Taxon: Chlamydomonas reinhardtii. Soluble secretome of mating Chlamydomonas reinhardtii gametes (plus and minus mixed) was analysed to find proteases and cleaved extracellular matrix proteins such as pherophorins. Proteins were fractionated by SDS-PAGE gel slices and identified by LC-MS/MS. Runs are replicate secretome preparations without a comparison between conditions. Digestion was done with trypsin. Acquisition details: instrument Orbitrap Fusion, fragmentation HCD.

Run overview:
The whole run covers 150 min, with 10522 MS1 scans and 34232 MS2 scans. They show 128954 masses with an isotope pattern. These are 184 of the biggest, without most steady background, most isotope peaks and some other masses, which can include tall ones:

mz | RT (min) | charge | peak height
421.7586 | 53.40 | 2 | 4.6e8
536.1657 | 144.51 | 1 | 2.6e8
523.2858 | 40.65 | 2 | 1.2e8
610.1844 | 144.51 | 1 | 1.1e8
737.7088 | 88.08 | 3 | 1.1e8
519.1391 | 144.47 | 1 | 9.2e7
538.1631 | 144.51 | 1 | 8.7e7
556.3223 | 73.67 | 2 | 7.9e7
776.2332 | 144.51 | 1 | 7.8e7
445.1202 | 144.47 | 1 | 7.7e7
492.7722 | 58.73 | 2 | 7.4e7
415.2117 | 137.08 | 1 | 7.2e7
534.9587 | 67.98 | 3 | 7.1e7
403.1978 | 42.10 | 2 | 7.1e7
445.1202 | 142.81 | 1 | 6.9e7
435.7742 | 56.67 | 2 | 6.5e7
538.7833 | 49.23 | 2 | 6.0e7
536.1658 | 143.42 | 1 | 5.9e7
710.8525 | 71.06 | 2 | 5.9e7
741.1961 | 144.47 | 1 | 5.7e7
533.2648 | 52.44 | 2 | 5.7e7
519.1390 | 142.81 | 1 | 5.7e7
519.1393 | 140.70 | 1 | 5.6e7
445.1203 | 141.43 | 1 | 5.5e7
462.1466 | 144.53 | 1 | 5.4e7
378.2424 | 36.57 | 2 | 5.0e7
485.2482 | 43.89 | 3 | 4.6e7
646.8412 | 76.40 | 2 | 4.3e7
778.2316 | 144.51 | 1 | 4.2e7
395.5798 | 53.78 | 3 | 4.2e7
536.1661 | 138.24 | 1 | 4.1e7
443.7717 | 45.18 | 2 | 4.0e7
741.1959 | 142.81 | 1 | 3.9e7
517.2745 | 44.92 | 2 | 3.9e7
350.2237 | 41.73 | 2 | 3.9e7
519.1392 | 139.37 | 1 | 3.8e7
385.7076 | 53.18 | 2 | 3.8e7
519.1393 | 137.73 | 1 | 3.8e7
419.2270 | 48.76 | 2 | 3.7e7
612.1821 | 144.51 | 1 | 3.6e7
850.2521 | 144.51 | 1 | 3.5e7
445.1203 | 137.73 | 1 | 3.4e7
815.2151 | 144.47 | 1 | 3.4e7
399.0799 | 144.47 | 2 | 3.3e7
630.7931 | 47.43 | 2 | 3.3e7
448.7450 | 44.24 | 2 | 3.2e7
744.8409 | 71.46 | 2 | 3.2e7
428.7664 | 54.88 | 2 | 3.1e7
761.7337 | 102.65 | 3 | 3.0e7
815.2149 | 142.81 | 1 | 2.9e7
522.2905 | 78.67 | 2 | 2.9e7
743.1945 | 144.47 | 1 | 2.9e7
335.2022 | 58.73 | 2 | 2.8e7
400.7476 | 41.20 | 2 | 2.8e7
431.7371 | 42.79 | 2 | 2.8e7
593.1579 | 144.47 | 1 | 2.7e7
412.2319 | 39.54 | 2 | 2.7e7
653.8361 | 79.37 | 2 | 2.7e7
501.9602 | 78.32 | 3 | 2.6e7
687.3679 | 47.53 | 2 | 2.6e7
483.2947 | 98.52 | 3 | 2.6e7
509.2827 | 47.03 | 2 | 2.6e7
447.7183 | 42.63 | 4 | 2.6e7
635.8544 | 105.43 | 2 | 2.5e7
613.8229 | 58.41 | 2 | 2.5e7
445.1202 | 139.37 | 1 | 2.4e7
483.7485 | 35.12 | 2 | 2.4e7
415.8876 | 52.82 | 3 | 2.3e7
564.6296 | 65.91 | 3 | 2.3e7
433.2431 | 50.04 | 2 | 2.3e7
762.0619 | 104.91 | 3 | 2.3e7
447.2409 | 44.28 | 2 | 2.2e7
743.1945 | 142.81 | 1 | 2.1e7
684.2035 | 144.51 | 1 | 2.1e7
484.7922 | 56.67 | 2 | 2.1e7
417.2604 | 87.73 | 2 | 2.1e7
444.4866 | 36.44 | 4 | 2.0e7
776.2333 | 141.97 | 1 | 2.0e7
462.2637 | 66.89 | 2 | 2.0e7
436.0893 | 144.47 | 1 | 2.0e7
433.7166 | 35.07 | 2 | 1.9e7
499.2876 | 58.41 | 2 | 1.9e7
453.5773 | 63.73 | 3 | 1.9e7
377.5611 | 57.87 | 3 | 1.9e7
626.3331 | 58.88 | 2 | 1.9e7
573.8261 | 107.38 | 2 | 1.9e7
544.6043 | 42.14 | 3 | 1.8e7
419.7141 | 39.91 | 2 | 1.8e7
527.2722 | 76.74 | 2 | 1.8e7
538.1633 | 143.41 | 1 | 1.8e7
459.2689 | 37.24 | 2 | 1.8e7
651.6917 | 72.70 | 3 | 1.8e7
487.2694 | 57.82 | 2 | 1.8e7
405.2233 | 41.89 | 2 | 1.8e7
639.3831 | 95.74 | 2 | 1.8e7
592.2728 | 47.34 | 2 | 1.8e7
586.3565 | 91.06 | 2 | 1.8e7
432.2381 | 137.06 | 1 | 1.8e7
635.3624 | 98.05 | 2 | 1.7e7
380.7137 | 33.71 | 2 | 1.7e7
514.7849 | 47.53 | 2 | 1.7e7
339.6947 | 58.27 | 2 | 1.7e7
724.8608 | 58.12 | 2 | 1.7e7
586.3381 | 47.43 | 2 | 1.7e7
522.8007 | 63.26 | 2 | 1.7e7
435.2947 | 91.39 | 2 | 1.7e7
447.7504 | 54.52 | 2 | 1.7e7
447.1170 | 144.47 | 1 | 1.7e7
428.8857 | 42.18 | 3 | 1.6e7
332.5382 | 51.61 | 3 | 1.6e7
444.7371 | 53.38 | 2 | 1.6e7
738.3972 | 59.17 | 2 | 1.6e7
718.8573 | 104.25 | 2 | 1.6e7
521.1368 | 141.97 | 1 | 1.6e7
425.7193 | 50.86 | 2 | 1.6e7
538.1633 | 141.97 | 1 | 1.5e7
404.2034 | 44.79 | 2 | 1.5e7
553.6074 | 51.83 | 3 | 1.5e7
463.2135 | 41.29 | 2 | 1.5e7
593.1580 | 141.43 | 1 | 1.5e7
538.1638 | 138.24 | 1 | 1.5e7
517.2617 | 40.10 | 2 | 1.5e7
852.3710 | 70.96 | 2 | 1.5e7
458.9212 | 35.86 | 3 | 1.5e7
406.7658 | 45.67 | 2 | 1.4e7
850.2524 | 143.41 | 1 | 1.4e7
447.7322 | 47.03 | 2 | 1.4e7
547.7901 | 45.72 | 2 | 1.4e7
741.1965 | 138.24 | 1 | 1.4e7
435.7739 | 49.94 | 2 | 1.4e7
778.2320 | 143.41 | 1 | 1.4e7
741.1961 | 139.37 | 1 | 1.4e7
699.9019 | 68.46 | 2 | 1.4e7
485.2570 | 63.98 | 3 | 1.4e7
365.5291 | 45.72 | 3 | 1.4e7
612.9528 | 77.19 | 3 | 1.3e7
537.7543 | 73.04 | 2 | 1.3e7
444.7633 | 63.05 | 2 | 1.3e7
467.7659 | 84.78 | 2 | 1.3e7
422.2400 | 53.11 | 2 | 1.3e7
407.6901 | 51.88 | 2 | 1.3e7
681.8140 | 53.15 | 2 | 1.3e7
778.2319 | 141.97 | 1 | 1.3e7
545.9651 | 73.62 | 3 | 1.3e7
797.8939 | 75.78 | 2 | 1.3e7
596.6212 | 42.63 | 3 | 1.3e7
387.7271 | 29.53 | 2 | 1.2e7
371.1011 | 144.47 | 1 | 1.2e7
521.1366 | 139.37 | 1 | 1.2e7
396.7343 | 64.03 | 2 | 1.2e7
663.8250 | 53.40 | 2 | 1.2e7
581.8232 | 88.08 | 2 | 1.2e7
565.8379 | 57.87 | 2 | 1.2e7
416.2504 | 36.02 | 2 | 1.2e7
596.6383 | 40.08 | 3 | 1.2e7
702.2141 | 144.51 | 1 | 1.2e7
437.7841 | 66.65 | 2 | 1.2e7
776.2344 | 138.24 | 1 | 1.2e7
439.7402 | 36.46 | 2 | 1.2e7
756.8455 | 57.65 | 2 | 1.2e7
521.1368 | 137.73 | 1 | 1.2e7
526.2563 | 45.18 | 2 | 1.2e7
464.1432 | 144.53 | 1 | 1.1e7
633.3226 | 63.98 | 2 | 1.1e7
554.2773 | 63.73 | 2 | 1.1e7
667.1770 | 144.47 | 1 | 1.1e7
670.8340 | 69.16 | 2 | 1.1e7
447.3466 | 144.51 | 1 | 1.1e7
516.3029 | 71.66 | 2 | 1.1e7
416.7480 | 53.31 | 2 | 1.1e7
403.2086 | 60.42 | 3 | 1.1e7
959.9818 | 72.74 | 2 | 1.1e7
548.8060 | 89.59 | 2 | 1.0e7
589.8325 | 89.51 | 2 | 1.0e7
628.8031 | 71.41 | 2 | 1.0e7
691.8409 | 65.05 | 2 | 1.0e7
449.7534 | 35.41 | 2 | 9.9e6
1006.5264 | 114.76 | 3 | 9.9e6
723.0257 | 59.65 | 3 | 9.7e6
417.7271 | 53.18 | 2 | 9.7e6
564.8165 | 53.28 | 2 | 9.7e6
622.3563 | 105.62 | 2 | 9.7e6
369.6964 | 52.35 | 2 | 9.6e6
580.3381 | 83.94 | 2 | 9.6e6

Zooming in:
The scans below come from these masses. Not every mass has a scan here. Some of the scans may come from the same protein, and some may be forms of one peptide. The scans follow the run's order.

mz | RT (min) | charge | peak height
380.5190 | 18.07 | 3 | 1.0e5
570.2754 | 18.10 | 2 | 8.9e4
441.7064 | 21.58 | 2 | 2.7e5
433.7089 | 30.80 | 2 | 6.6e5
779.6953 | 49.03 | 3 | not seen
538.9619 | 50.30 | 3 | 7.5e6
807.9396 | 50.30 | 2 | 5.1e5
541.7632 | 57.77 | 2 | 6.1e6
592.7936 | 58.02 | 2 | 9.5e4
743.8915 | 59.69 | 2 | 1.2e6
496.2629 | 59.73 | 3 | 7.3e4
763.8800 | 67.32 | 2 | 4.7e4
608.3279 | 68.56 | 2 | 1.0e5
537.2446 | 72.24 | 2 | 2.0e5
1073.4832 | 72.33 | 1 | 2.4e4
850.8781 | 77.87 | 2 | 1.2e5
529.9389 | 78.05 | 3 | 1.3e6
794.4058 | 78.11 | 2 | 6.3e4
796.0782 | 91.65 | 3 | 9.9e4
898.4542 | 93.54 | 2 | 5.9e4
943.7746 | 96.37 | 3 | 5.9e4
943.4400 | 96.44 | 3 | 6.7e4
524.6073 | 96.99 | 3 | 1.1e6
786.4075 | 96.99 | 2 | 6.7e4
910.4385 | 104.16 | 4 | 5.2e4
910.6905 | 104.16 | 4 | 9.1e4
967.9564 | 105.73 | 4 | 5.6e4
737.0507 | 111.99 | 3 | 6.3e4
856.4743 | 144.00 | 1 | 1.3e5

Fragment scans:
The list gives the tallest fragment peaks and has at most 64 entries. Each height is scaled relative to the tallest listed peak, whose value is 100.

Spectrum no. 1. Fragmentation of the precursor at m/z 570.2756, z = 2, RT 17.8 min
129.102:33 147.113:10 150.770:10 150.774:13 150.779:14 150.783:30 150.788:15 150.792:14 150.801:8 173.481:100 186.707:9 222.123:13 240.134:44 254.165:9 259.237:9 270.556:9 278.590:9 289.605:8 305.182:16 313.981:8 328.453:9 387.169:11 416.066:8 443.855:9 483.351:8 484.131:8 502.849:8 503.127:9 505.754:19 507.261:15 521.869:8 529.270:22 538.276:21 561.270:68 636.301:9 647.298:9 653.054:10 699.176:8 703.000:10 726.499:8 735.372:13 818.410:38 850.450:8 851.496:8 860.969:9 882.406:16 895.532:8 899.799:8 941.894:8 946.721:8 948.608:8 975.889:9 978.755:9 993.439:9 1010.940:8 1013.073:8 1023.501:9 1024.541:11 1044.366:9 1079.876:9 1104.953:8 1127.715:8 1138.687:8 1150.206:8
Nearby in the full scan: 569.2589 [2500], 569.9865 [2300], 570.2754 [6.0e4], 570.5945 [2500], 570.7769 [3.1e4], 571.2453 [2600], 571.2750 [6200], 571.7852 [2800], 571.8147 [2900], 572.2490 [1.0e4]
Suggested sequence: EKM[+15.9949]VEMASAK, probability 99%
From: ribose-5-phosphate isomerase (CHLRE_03g187450v5, A8IRQ1)
Assigned peaks:
147.113 y1
305.182 y3
507.261 y5
636.301 y6
735.372 y7
882.406 y8
505.754 y9++
993.439 b9
129.102 y1-H2O
818.410 y8-CH4SO
240.134 b2-H2O
387.169 b3-H2O
538.276 precursor-CH4SO++
561.270 precursor-H2O++

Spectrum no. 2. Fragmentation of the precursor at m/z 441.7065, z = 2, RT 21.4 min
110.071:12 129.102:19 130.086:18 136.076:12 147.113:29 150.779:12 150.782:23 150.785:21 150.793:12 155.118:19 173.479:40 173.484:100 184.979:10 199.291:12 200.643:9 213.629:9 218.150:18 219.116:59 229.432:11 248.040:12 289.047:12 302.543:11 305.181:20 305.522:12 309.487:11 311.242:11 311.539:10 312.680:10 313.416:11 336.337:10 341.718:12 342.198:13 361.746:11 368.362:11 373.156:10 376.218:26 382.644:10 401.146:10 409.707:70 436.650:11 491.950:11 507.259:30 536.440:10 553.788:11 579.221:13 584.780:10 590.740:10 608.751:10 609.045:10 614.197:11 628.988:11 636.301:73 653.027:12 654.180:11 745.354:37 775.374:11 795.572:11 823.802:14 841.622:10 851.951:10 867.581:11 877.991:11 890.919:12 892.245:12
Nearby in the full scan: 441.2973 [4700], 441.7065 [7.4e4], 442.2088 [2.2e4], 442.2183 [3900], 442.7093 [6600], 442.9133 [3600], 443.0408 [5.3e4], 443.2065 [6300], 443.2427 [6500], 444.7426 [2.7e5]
Compared with scan 1, the neutral mass is about 257.14 Da lighter. Recurring here: scan 1's y1, y3, y5 and y6.
Suggested sequence: M[+15.9949]VEMASAK, probability 99%
From: ribose-5-phosphate isomerase (CHLRE_03g187450v5, A8IRQ1)
Assigned peaks:
147.113 y1
218.150 y2
305.181 y3
376.218 y4
507.259 y5
636.301 y6
129.102 y1-H2O
130.086 y1-NH3
219.116 a2
409.707 precursor-CH4SO++

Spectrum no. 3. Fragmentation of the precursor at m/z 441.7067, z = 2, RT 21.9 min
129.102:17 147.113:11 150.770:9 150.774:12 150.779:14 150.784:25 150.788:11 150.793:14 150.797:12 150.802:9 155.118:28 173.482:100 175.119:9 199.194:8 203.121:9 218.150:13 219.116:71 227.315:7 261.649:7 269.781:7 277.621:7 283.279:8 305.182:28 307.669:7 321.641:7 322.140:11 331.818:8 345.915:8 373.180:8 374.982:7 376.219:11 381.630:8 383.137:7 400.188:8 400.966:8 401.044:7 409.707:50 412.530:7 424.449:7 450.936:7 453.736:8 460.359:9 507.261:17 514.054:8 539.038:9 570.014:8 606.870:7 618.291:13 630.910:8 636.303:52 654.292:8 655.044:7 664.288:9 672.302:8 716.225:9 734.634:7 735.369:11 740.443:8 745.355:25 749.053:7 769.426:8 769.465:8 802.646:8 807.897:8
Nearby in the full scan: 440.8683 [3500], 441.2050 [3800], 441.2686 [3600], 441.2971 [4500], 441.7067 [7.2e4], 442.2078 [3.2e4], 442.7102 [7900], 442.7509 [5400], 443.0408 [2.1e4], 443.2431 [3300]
Same precursor as scan 2. Recurring here: scan 2's y1, y2, y3, y4, y5 and y6.
Suggested sequence: M[+15.9949]VEMASAK, probability 99%
From: ribose-5-phosphate isomerase (CHLRE_03g187450v5, A8IRQ1)
Assigned peaks:
147.113 y1
218.150 y2
305.182 y3
376.219 y4
507.261 y5
636.303 y6
735.369 y7
129.102 y1-H2O
618.291 y6-H2O
672.302 b7-CH4SO
219.116 a2
409.707 precursor-CH4SO++

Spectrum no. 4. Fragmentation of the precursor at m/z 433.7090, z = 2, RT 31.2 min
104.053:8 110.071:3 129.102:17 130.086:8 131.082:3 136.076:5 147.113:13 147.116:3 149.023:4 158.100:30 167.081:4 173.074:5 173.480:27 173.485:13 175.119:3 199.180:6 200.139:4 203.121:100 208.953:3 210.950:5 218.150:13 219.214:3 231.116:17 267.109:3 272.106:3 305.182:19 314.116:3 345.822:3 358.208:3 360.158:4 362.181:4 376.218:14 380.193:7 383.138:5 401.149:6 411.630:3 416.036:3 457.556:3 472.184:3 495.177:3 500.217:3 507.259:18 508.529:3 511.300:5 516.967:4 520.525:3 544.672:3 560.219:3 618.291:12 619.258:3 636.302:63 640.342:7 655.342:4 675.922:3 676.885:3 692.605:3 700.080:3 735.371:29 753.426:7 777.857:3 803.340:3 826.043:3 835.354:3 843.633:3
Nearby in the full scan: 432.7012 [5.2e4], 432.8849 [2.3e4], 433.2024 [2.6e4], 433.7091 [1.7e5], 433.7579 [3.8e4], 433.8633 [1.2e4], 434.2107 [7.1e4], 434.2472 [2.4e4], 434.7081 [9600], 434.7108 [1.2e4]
Compared with scan 2, this peptide measures about 16.00 Da lighter. The peaks in common include that scan's y1, y2, y3, y4, y5 and y6.
Suggested sequence: MVEMASAK, probability 99%
From: ribose-5-phosphate isomerase (CHLRE_03g187450v5, A8IRQ1)
Assigned peaks:
147.113 y1
218.150 y2
305.182 y3
376.218 y4
507.259 y5
636.302 y6
735.371 y7
231.116 b2
360.158 b3
129.102 y1-H2O
130.086 y1-NH3
200.139 y2-H2O
358.208 y4-H2O
618.291 y6-H2O
203.121 a2
104.053 Imm-M

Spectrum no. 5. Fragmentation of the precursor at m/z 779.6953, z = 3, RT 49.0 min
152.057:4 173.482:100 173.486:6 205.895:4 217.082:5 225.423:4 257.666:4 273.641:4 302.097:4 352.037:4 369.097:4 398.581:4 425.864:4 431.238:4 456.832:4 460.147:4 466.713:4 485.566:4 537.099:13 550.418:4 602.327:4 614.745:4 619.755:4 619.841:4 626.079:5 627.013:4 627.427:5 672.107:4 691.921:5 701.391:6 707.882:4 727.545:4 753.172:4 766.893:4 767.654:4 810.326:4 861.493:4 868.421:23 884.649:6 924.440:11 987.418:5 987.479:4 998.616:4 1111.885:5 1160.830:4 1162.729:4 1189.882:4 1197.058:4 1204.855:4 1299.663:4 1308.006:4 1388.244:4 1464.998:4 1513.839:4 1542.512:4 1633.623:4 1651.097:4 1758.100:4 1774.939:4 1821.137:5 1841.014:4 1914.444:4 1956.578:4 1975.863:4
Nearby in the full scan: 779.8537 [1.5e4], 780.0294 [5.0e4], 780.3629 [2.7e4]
Suggested sequence: [+42.0106]-SSEQQPAVHGANSDDAVVQEAR, probability 60%
From: S-adenosyl-L-methionine-dependent methyltransferase (CHLRE_11g478300v5, A0A2K3D8H7), if the peptide is right
Assigned peaks:
602.327 y5
701.391 y6
868.421 y17++
217.082 b2
987.479 y19-H2O++
810.326 b16-NH3++

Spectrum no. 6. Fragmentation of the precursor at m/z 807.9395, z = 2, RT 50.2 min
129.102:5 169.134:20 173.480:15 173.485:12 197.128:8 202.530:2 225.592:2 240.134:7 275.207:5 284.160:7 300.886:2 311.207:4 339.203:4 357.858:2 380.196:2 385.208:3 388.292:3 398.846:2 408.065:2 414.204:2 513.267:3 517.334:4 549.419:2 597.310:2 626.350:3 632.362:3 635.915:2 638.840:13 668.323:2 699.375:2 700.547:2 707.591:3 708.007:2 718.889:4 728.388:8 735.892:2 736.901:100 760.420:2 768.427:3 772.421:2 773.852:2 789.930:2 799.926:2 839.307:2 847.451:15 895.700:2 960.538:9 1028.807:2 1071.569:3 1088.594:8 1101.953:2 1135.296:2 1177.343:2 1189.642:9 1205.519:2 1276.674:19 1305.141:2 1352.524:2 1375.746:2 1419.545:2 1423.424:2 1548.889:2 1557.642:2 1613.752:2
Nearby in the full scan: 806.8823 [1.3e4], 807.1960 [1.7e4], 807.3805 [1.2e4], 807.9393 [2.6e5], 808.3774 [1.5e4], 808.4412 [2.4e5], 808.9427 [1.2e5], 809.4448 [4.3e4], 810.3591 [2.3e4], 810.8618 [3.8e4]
Suggested sequence: AAPVSTQLSQDELKK, probability 99%
From: ribose-5-phosphate isomerase (CHLRE_03g187450v5, A8IRQ1)
Assigned peaks:
275.207 y2
388.292 y3
517.334 y4
632.362 y5
760.420 y6
847.451 y7
960.538 y8
1088.594 y9
1189.642 y10
1276.674 y11
638.840 y11++
1375.746 y12
736.901 y13++
772.421 y14++
240.134 b3
339.203 b4
768.427 b8
129.102 y1-H2O
1071.569 y9-NH3
728.388 y13-NH3++
311.207 a4
169.134 int(PV-CO)
197.128 int(PV)
284.160 int(PVS)
385.208 int(PVST)
513.267 int(PVSTQ)
626.350 int(PVSTQL)

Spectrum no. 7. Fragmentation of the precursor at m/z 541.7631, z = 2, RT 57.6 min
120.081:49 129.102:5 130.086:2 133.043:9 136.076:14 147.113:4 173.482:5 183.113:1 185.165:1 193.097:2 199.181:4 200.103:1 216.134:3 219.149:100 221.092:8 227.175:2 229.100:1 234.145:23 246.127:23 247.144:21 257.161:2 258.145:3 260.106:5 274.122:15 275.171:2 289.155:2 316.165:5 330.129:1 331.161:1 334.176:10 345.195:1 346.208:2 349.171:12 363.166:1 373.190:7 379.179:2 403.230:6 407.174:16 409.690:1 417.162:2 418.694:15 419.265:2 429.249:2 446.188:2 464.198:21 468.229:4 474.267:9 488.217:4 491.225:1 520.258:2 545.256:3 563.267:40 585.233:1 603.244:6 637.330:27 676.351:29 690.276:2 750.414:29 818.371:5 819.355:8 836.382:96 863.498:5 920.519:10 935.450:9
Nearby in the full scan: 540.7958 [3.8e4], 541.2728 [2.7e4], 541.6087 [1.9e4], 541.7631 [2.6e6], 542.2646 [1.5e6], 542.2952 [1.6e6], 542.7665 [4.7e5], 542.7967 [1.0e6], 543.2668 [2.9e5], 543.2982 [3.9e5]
Suggested sequence: FVC[+57.0215]IVDDSK, probability 99%
From: ribose-5-phosphate isomerase (CHLRE_03g187450v5, A8IRQ1)
Assigned peaks:
147.113 y1
234.145 y2
349.171 y3
464.198 y4
563.267 y5
676.351 y6
836.382 y7
418.694 y7++
935.450 y8
468.229 y8++
247.144 b2
407.174 b3
520.258 b4
129.102 y1-H2O
130.086 y1-NH3
216.134 y2-H2O
331.161 y3-H2O
446.188 y4-H2O
545.256 y5-H2O
818.371 y7-H2O
819.355 y7-NH3
409.690 y7-H2O++
219.149 a2
379.179 a3
246.127 int(C[+57.0215]I-CO)
260.106 int(VC[+57.0215])
274.122 int(C[+57.0215]I)
330.129 int(VDD)
373.190 int(VC[+57.0215]I)
417.162 int(VDDS)
488.217 int(C[+57.0215]IVD)
120.081 Imm-F
133.043 Imm-C(cam)
Probably co-isolated: YGIIYAGAQK, 2+, precursor 542.30. Ions: b2 221.092, y2 275.171, b3 334.176, y3 346.208, y4 403.230, y5 474.267, y6 637.330, y7 750.414, y8 863.498, y9 920.519

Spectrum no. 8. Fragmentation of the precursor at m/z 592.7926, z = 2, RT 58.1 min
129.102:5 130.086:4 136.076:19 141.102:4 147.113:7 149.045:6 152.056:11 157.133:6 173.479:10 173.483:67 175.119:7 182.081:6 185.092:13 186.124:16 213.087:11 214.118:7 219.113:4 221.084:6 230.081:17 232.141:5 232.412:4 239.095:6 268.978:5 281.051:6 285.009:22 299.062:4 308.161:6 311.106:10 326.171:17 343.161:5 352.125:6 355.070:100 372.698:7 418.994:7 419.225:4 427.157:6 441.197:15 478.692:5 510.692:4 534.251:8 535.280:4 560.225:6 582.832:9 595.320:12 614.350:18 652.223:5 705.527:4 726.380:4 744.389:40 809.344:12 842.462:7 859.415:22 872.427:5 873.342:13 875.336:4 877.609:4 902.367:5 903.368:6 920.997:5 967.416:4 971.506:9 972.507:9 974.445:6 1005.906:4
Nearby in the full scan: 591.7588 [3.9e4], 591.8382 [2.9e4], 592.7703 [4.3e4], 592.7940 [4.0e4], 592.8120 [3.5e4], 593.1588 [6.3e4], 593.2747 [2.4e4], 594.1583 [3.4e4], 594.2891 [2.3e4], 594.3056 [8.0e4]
Suggested sequence: DPLDPIDNGTK, probability 99%
From: Mg-protoporphyrin IX chelatase (CHLRE_12g510800v5, A8IKQ6)
Assigned peaks:
147.113 y1
419.225 y4
534.251 y5
744.389 y7
372.698 y7++
859.415 y8
972.507 y9
535.280 y10++
213.087 b2
326.171 b3
441.197 b4
129.102 y1-H2O
130.086 y1-NH3
726.380 y7-H2O
308.161 b3-H2O
185.092 a2
343.161 int(IDN)

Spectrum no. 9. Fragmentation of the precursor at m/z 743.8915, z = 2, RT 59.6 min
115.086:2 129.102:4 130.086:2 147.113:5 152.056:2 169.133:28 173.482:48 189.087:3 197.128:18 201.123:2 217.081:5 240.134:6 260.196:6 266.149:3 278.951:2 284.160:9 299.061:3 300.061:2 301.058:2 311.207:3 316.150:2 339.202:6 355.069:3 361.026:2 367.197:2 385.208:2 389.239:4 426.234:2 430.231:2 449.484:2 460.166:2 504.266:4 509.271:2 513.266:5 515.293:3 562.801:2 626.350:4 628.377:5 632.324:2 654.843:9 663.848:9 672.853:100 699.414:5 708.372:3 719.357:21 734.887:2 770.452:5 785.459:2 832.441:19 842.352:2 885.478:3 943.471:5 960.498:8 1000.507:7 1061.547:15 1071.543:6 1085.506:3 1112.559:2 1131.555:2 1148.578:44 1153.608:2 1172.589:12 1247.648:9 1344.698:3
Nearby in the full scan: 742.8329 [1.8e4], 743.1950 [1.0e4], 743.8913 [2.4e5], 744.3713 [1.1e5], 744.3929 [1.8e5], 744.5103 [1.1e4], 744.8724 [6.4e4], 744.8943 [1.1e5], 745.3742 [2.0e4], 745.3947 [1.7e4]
Compared with scan 6, this peptide measures about 128.10 Da lighter. The peaks in common include that scan's b3 and b4. Moved by the same mass: that scan's y2 to 147.113 (y1 here), y3 to 260.196 (y2 here), y4 to 389.239 (y3 here), y5 to 504.266 (y4 here), y6 to 632.324 (y5 here).
Suggested sequence: AAPVSTQLSQDELK, probability 99%
From: ribose-5-phosphate isomerase (CHLRE_03g187450v5, A8IRQ1)
Assigned peaks:
147.113 y1
260.196 y2
389.239 y3
504.266 y4
632.324 y5
719.357 y6
832.441 y7
960.498 y8
1061.547 y9
1148.578 y10
1247.648 y11
1344.698 y12
672.853 y12++
708.372 y13++
240.134 b3
339.202 b4
426.234 b5
129.102 y1-H2O
130.086 y1-NH3
943.471 y8-NH3
1131.555 y10-NH3
663.848 y12-H2O++
509.271 b6-H2O
115.086 a2
311.207 a4
734.887 precursor-H2O++
169.133 int(PV-CO)
189.087 int(ST)
197.128 int(PV)
201.123 int(LS)
266.149 int(PVS-H2O)
284.160 int(PVS)
385.208 int(PVST)
430.231 int(STQL)
460.166 int(SQDE)
513.266 int(PVSTQ)
626.350 int(PVSTQL)

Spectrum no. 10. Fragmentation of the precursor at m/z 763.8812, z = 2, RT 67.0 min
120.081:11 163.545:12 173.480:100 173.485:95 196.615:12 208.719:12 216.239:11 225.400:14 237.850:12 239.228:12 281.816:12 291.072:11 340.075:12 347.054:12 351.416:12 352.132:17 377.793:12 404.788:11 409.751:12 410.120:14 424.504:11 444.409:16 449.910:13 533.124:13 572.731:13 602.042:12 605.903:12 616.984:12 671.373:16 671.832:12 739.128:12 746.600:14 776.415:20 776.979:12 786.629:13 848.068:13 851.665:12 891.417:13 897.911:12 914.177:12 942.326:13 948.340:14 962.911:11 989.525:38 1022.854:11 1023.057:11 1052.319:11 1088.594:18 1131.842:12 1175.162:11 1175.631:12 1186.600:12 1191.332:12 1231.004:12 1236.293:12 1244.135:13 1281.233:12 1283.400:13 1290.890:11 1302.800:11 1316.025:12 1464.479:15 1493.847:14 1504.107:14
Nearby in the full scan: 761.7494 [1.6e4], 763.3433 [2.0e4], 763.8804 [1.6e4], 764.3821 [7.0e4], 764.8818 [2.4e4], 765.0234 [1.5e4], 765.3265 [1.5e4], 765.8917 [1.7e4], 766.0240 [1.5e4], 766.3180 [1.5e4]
Suggested sequence: FGM[+15.9949]SVNVATLQDTK, probability 90%
From: Mg-protoporphyrin IX chelatase (CHLRE_12g510800v5, A8IKQ6)
Assigned peaks:
776.415 y7
989.525 y9
1088.594 y10
1175.631 y11
352.132 b3
120.081 Imm-F

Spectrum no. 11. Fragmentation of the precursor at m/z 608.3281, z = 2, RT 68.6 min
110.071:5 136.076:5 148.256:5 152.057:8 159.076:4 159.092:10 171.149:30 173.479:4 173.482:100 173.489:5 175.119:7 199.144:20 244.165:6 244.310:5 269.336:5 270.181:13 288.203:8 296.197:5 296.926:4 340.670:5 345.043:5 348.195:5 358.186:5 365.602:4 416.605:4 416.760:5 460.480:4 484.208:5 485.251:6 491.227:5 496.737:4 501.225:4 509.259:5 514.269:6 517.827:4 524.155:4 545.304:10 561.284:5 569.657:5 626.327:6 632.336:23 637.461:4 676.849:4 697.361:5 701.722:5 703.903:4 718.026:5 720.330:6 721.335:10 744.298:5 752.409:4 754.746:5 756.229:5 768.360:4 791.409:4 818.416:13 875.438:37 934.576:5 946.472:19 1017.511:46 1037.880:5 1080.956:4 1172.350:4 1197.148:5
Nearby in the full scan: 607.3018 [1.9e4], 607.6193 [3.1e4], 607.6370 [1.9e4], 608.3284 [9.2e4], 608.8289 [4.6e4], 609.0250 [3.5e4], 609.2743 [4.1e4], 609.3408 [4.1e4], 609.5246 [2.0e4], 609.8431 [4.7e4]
Suggested sequence: VVAAGWSGAELR, probability 99%
From: S-adenosyl-L-methionine-dependent methyltransferase (CHLRE_11g478300v5, A0A2K3D8H7)
Assigned peaks:
175.119 y1
288.203 y2
545.304 y5
632.336 y6
818.416 y7
875.438 y8
946.472 y9
1017.511 y10
509.259 y10++
199.144 b2
270.181 b3
171.149 a2
159.092 Imm-W

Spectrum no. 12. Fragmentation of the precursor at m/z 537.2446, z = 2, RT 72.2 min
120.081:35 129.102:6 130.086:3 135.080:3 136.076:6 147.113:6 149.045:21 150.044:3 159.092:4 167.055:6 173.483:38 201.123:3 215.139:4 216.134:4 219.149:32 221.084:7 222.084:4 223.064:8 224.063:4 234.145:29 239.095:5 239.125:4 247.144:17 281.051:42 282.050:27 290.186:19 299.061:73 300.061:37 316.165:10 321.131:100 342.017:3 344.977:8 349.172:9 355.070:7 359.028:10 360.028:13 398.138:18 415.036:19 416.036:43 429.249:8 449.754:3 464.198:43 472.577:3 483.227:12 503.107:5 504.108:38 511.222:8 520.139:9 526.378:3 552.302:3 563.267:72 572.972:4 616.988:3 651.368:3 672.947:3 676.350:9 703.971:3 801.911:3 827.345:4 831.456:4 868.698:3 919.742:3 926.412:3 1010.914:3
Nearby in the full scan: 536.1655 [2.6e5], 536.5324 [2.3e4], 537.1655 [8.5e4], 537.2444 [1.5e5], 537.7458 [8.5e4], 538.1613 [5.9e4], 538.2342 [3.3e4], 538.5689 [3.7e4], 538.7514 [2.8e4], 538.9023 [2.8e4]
Compared with scan 7, this peptide measures about 9.04 Da lighter. Recurring here: scan 7's b2, y1, y2, y3, y4, y5 and y6. Moved by the same mass: scan 7's b3 to 398.138, b4 to 511.222, y7 to 827.345, y8 to 926.412.
Suggested sequence: FVC[+47.9847]IVDDSK, probability 90%
From: ribose-5-phosphate isomerase (CHLRE_03g187450v5, A8IRQ1)
Assigned peaks:
147.113 y1
234.145 y2
349.172 y3
464.198 y4
563.267 y5
676.350 y6
827.345 y7
926.412 y8
247.144 b2
398.138 b3
511.222 b4
129.102 y1-H2O
130.086 y1-NH3
216.134 y2-H2O
219.149 a2
483.227 a4
120.081 Imm-F

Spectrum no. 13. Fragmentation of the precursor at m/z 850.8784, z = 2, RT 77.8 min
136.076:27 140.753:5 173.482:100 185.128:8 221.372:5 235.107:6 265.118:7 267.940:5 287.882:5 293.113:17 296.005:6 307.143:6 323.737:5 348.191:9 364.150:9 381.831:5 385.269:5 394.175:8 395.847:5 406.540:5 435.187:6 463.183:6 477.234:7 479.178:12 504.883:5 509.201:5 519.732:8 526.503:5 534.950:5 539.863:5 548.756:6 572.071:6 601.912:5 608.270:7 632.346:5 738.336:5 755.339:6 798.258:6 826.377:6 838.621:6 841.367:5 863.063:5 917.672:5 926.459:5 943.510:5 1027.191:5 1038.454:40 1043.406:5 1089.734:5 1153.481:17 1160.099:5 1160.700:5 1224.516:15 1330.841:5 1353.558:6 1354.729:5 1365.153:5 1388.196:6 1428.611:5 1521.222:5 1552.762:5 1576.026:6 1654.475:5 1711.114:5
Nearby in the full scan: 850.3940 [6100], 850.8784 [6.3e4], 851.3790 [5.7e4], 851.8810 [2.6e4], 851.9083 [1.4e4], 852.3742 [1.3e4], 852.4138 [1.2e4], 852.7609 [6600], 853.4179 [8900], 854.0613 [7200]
Suggested sequence: LAYEADPDAFVDSC[+57.0215]K, probability 99%
From: Mg-protoporphyrin IX chelatase (CHLRE_12g510800v5, A8IKQ6)
Assigned peaks:
307.143 y2
394.175 y3
509.201 y4
608.270 y5
755.339 y6
826.377 y7
1038.454 y9
519.732 y9++
1153.481 y10
1224.516 y11
1353.558 y12
185.128 b2
348.191 b3
477.234 b4
364.150 int(AYE)
435.187 int(AYEA)
479.178 int(YEAD)
136.076 Imm-Y

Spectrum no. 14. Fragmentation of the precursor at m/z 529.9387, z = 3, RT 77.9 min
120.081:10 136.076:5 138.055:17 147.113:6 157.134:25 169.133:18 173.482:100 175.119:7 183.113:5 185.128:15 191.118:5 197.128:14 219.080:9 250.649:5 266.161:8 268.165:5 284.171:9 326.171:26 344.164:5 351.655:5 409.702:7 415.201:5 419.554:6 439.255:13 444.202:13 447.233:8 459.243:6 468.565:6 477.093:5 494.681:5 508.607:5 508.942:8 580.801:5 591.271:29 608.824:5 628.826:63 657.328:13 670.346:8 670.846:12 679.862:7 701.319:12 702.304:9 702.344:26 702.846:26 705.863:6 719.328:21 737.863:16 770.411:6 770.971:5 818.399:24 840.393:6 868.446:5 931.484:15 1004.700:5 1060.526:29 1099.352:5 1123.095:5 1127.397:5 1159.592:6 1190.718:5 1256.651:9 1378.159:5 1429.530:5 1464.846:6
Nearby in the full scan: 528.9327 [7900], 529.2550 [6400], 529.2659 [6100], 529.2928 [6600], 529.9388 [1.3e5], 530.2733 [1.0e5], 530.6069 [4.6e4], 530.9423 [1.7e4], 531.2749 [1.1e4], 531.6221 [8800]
Suggested sequence: LAM[+15.9949]PVEIVQFC[+57.0215]HK, probability 99%
From: ribose-5-phosphate isomerase (CHLRE_03g187450v5, A8IRQ1)
Assigned peaks:
147.113 y1
284.171 y2
444.202 y3
591.271 y4
719.328 y5
818.399 y6
409.702 y6++
931.484 y7
1060.526 y8
1159.592 y9
1256.651 y10
628.826 y10++
419.554 y10+++
702.344 y11++
468.565 y11+++
737.863 y12++
185.128 b2
657.328 b6
770.411 b7
266.161 y2-H2O
702.304 y5-NH3
351.655 y5-NH3++
670.346 y11-CH4SO++
705.863 y12-CH4SO++
268.165 b3-CH4SO
157.134 a2
508.607 precursor-CH4SO+++
169.133 int(PV-CO)
197.128 int(PV)
219.080 int(AM[+15.9949])
326.171 int(PVE)
344.164 int(M[+15.9949]PV)
415.201 int(AM[+15.9949]PV)
439.255 int(PVEI)
120.081 Imm-F
508.942 precursor-CH4SO+++ isotope
670.846 y11-CH4SO++ isotope
702.846 y11++ isotope

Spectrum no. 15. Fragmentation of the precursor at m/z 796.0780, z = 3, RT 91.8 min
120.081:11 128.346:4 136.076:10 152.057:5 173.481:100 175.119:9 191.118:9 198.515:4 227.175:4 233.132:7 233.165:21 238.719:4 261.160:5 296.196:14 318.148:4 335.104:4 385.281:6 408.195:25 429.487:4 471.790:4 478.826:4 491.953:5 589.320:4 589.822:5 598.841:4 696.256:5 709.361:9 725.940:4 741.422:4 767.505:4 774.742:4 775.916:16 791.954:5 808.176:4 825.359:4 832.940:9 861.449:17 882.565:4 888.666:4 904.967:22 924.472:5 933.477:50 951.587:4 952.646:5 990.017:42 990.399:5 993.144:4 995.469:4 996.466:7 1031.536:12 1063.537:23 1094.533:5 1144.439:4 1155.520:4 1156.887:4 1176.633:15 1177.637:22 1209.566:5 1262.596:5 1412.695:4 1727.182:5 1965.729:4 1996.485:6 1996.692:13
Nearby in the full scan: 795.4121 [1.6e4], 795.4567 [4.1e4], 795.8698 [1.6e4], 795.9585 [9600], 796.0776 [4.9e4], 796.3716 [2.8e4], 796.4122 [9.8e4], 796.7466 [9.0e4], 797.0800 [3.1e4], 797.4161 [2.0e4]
Suggested sequence: FIM[+15.9949]IGSGNPQEGELRPQLLDR, probability 99%
From: Mg-protoporphyrin IX chelatase (CHLRE_12g510800v5, A8IKQ6)
Assigned peaks:
175.119 y1
741.422 y6
598.841 y10++
775.916 y13++
832.940 y14++
861.449 y15++
904.967 y16++
933.477 y17++
990.017 y18++
1063.537 y19++
709.361 y19+++
261.160 b2
408.195 b3
924.472 y17-H2O++
1031.536 y19-CH4SO++
233.165 a2
774.742 precursor-CH4SO+++
227.175 int(LL)
318.148 int(M[+15.9949]IG)
120.081 Imm-F

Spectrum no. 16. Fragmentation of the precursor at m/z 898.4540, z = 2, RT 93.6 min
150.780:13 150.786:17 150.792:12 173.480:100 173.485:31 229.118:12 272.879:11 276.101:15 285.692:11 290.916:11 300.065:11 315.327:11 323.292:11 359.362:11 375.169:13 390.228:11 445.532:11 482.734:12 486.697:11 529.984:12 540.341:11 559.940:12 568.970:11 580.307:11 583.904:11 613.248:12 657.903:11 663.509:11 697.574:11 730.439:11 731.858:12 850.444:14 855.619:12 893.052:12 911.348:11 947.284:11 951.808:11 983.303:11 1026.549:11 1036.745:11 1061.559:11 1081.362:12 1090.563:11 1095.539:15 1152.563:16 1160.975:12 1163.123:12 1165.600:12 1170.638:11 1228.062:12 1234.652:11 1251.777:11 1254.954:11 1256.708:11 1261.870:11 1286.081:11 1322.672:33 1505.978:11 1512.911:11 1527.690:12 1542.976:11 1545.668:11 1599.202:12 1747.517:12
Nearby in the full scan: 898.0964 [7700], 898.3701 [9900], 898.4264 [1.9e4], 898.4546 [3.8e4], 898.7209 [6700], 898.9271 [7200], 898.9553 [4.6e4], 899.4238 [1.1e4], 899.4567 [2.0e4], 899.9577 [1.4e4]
Suggested sequence: SGMVVGLGTGSTAAFAVDR, probability 90%
From: ribose-5-phosphate isomerase (CHLRE_03g187450v5, A8IRQ1)
Assigned peaks:
850.444 y8
1095.539 y11
1152.563 y12
1322.672 y14
276.101 b3
375.169 b4

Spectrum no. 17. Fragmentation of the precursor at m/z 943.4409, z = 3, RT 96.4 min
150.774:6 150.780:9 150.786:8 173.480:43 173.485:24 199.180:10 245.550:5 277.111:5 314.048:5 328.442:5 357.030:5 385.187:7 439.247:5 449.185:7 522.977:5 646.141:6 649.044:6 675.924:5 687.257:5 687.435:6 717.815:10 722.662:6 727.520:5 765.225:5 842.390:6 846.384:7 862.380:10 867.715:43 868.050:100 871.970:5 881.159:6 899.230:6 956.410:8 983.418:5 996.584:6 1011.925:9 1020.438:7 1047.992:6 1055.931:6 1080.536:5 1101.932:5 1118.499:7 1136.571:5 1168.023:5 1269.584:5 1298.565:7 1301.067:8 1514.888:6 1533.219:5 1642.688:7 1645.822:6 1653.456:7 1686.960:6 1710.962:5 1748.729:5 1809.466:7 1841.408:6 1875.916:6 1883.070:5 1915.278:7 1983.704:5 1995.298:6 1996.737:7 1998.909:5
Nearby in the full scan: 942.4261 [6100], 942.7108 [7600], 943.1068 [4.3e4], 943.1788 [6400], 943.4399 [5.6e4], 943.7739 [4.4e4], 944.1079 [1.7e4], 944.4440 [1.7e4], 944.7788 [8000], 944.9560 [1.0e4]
Suggested sequence: IIPGFM[+15.9949]IQGGDFTHGDGTGGESIYGER isolated at M+1, probability 50%; or IIP[+15.9949]GFMIQGGDFTHGDGTGGESIYGER isolated at M+1, probability 10%
From: peptidylprolyl isomerase (CHLRE_10g417500v5, A0A2K3D8X0), if the peptide is right
Assigned peaks under the best match:
717.815 y14++
956.410 y19++
1020.438 y20++
1301.067 y25++
867.715 y25+++
1011.925 y20-NH3++
199.180 a2
868.050 y25+++ isotope

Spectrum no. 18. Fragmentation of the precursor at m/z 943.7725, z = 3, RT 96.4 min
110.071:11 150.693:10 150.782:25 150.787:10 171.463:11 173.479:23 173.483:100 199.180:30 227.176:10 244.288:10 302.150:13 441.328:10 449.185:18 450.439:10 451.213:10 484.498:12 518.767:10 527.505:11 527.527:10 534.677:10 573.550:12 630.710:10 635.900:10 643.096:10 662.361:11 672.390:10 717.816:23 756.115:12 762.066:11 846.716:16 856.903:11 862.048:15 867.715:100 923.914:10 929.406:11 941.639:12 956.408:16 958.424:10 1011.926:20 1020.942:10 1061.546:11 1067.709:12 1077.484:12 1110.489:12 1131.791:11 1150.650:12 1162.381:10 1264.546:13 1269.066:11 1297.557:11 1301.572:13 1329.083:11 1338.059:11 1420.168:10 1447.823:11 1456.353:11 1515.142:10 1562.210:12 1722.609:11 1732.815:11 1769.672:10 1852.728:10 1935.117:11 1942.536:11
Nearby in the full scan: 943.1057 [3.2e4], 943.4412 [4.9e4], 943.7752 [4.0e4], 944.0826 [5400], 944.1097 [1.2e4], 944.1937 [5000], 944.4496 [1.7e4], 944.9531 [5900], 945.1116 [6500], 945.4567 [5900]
Suggested sequence: IIPGFM[+15.9949]IQGGDFTHGDGTGGESIYGER isolated at M+2, probability 40%; or IIPGFM[+15.9949]IQ[+0.9840]GGDFTHGDGTGGESIYGER isolated at M+1, probability 15%; or IIP[+15.9949]GFMIQGGDFTHGDGTGGESIYGER isolated at M+2, probability 5%
From: peptidylprolyl isomerase (CHLRE_10g417500v5, A0A2K3D8X0), if the peptide is right
Assigned peaks under the best match:
1297.557 y13
717.816 y14++
956.408 y19++
867.715 y25+++
227.176 b2
1011.926 y20-NH3++
199.180 a2
110.071 Imm-H

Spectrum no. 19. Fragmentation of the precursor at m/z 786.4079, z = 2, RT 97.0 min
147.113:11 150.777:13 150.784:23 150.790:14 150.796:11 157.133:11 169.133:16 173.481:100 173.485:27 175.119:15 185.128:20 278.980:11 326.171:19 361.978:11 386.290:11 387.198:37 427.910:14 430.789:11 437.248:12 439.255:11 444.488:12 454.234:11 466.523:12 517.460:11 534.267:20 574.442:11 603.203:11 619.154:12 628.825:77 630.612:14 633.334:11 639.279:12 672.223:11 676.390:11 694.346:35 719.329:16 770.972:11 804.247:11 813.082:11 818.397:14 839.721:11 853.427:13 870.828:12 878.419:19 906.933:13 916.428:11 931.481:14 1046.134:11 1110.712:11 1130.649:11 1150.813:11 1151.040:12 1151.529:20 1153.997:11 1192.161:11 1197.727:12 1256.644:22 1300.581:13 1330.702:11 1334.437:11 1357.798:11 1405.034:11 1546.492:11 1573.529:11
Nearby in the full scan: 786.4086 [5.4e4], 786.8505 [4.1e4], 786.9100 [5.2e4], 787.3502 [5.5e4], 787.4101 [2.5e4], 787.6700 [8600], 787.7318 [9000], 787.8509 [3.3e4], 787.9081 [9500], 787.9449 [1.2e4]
Compared with scan 14, the neutral mass is about 15.99 Da lighter. Recurring here: that scan's b2, y1, y5, y6, y7, y10 and y10++. Shifted by that mass, divided by the ion's charge: scan 14's y11++ to 694.346.
Suggested sequence: LAMPVEIVQFC[+57.0215]HK, probability 99%
From: ribose-5-phosphate isomerase (CHLRE_03g187450v5, A8IRQ1)
Assigned peaks:
147.113 y1
719.329 y5
818.397 y6
931.481 y7
1256.644 y10
628.825 y10++
694.346 y11++
185.128 b2
157.133 a2
326.171 int(PVE)
439.255 int(PVEI)
Probably co-isolated: GSNYC[+57.0215]LMNVFPDR, 2+, precursor 786.85. Ions: y1 175.119, y3 387.198, y4 534.267, y5 633.334, y7 878.419, y9 1151.529

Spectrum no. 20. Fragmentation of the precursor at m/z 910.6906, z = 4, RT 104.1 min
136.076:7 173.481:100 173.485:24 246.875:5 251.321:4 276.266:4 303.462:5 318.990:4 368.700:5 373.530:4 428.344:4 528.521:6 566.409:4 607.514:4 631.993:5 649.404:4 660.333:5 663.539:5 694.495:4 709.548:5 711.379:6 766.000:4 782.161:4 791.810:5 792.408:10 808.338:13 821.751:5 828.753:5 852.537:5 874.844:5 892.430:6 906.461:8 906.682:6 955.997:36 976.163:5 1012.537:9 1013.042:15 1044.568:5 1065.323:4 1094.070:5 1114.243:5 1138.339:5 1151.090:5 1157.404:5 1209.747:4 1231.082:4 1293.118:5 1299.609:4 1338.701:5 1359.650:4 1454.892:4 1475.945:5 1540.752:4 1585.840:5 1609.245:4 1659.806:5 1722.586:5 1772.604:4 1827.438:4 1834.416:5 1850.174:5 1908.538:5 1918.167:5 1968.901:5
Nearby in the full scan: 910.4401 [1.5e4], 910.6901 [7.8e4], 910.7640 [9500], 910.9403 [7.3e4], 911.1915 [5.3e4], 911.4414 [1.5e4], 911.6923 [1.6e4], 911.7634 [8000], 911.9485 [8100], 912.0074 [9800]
Suggested sequence: M[+15.9949]NGDKPYVTDNSNYIVDLYFQTPIKDSQAASK isolated at M+1, probability 85%
From: ribose-5-phosphate isomerase (CHLRE_03g187450v5, A8IRQ1)
Assigned peaks:
1044.568 y10
792.408 y14++
906.461 y16++
955.997 y17++
1012.537 y18++
1094.070 y19++
1151.090 y20++
808.338 b14++
136.076 Imm-Y
1013.042 y18++ isotope

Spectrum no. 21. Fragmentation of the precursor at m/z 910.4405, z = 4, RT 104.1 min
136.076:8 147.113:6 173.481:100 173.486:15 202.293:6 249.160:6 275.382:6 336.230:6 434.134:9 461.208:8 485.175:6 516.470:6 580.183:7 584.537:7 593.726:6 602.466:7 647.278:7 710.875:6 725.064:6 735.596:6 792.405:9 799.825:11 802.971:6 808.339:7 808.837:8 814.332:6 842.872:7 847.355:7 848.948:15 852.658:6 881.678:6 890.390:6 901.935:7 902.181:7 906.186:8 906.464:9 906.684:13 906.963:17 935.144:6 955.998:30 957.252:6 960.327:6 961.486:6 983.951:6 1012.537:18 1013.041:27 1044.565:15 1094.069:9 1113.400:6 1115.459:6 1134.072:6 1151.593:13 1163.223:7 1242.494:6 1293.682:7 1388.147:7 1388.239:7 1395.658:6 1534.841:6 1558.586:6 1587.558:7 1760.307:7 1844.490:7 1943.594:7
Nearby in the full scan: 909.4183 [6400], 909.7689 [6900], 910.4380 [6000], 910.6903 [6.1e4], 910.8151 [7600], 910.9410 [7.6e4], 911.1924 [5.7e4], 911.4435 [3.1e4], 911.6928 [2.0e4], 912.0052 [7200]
Suggested sequence: M[+15.9949]NGDKPYVTDNSNYIVDLYFQTPIKDSQAASK, probability 90%
From: ribose-5-phosphate isomerase (CHLRE_03g187450v5, A8IRQ1)
Assigned peaks:
147.113 y1
1044.565 y10
710.875 y13++
792.405 y14++
848.948 y15++
906.464 y16++
955.998 y17++
1012.537 y18++
1094.069 y19++
434.134 b4
461.208 b8++
808.339 b14++
799.825 b14-NH3++
906.186 precursor-NH3++++
136.076 Imm-Y
808.837 b14++ isotope
906.963 y16++ isotope
1013.041 y18++ isotope

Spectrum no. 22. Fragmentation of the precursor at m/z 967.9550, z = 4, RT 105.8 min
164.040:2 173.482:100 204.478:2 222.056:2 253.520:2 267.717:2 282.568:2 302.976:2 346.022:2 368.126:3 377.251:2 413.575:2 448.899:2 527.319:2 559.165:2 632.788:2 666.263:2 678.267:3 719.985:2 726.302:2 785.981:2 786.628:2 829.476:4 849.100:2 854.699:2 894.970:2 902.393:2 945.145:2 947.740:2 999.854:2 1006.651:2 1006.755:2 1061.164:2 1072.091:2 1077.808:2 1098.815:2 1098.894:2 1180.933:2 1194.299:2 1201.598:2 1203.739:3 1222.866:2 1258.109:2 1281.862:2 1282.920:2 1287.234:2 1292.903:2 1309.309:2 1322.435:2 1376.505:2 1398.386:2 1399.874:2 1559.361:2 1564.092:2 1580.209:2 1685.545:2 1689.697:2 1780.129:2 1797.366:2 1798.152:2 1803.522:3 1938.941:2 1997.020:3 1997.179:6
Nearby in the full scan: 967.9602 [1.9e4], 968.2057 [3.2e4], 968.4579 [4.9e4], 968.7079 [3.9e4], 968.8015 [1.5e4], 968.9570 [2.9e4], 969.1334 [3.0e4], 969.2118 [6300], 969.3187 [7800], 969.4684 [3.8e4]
Suggested sequence: unassigned

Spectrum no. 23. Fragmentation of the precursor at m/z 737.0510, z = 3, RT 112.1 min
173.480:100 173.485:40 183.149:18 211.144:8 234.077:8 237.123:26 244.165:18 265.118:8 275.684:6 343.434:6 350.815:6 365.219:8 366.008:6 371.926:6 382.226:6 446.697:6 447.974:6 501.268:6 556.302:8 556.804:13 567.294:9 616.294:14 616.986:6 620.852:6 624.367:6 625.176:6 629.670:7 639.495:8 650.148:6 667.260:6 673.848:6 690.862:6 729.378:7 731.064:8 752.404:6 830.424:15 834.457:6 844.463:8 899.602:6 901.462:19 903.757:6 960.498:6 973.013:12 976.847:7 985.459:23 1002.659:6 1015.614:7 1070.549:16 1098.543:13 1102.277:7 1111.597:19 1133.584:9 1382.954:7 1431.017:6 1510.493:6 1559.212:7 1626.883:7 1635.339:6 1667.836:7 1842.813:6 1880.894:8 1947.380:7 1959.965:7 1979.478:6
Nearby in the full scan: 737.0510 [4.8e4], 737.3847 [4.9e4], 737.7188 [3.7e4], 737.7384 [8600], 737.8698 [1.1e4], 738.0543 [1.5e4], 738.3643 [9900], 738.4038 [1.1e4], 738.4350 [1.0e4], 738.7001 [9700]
Suggested sequence: no reliable match

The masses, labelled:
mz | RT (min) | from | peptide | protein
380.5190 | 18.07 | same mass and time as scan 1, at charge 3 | EKM[+15.9949]VEMASAK | ribose-5-phosphate isomerase (A8IRQ1)
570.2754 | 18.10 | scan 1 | EKM[+15.9949]VEMASAK | ribose-5-phosphate isomerase (A8IRQ1)
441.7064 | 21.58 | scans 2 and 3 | M[+15.9949]VEMASAK | ribose-5-phosphate isomerase (A8IRQ1)
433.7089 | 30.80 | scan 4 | MVEMASAK | ribose-5-phosphate isomerase (A8IRQ1)
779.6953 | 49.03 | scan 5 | [+42.0106]-SSEQQPAVHGANSDDAVVQEAR (uncertain) | S-adenosyl-L-methionine-dependent methyltransferase (A0A2K3D8H7), if the peptide is right
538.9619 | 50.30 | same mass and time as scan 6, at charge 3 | AAPVSTQLSQDELKK | ribose-5-phosphate isomerase (A8IRQ1)
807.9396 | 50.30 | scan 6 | AAPVSTQLSQDELKK | ribose-5-phosphate isomerase (A8IRQ1)
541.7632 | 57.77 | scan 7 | FVC[+57.0215]IVDDSK | ribose-5-phosphate isomerase (A8IRQ1)
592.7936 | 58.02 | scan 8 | DPLDPIDNGTK | Mg-protoporphyrin IX chelatase (A8IKQ6)
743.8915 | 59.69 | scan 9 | AAPVSTQLSQDELK | ribose-5-phosphate isomerase (A8IRQ1)
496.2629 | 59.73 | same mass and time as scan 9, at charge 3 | AAPVSTQLSQDELK | ribose-5-phosphate isomerase (A8IRQ1)
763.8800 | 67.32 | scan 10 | FGM[+15.9949]SVNVATLQDTK | Mg-protoporphyrin IX chelatase (A8IKQ6)
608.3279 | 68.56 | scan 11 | VVAAGWSGAELR | S-adenosyl-L-methionine-dependent methyltransferase (A0A2K3D8H7)
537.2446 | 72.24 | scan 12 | FVC[+47.9847]IVDDSK | ribose-5-phosphate isomerase (A8IRQ1)
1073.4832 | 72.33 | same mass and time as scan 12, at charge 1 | FVC[+47.9847]IVDDSK | ribose-5-phosphate isomerase (A8IRQ1)
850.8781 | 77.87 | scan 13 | LAYEADPDAFVDSC[+57.0215]K | Mg-protoporphyrin IX chelatase (A8IKQ6)
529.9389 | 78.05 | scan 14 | LAM[+15.9949]PVEIVQFC[+57.0215]HK | ribose-5-phosphate isomerase (A8IRQ1)
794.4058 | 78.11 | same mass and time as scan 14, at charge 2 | LAM[+15.9949]PVEIVQFC[+57.0215]HK | ribose-5-phosphate isomerase (A8IRQ1)
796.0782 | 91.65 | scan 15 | FIM[+15.9949]IGSGNPQEGELRPQLLDR | Mg-protoporphyrin IX chelatase (A8IKQ6)
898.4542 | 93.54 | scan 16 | SGMVVGLGTGSTAAFAVDR | ribose-5-phosphate isomerase (A8IRQ1)
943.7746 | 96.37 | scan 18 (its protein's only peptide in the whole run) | IIPGFM[+15.9949]IQGGDFTHGDGTGGESIYGER isolated at M+2 (only a guess) | peptidylprolyl isomerase (A0A2K3D8X0), if the peptide is right (rests on one peptide)
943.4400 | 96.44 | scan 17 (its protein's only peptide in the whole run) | IIPGFM[+15.9949]IQGGDFTHGDGTGGESIYGER isolated at M+1 (uncertain) | peptidylprolyl isomerase (A0A2K3D8X0), if the peptide is right (rests on one peptide)
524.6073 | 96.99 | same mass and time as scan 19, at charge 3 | LAMPVEIVQFC[+57.0215]HK | ribose-5-phosphate isomerase (A8IRQ1)
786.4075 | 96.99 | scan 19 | LAMPVEIVQFC[+57.0215]HK | ribose-5-phosphate isomerase (A8IRQ1)
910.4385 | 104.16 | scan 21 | M[+15.9949]NGDKPYVTDNSNYIVDLYFQTPIKDSQAASK | ribose-5-phosphate isomerase (A8IRQ1)
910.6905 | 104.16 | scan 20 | M[+15.9949]NGDKPYVTDNSNYIVDLYFQTPIKDSQAASK isolated at M+1 | ribose-5-phosphate isomerase (A8IRQ1)
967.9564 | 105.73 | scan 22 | no label | -
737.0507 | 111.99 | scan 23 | no label | -
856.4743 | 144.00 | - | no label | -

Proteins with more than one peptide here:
- Scans 1, 2, 3, 4, 6, 7, 9, 12, 14, 16, 19, 20 and 21: 8 peptides of ribose-5-phosphate isomerase (CHLRE_03g187450v5, A8IRQ1). These scans cover residues 24-38, 50-68, 137-155, 165-177 and 198-229 of its 269 residues.
- Scans 8, 10, 13 and 15: 4 peptides of Mg-protoporphyrin IX chelatase (CHLRE_12g510800v5, A8IKQ6). These scans cover residues 218-252, 262-276 and 360-370 of its 425 residues.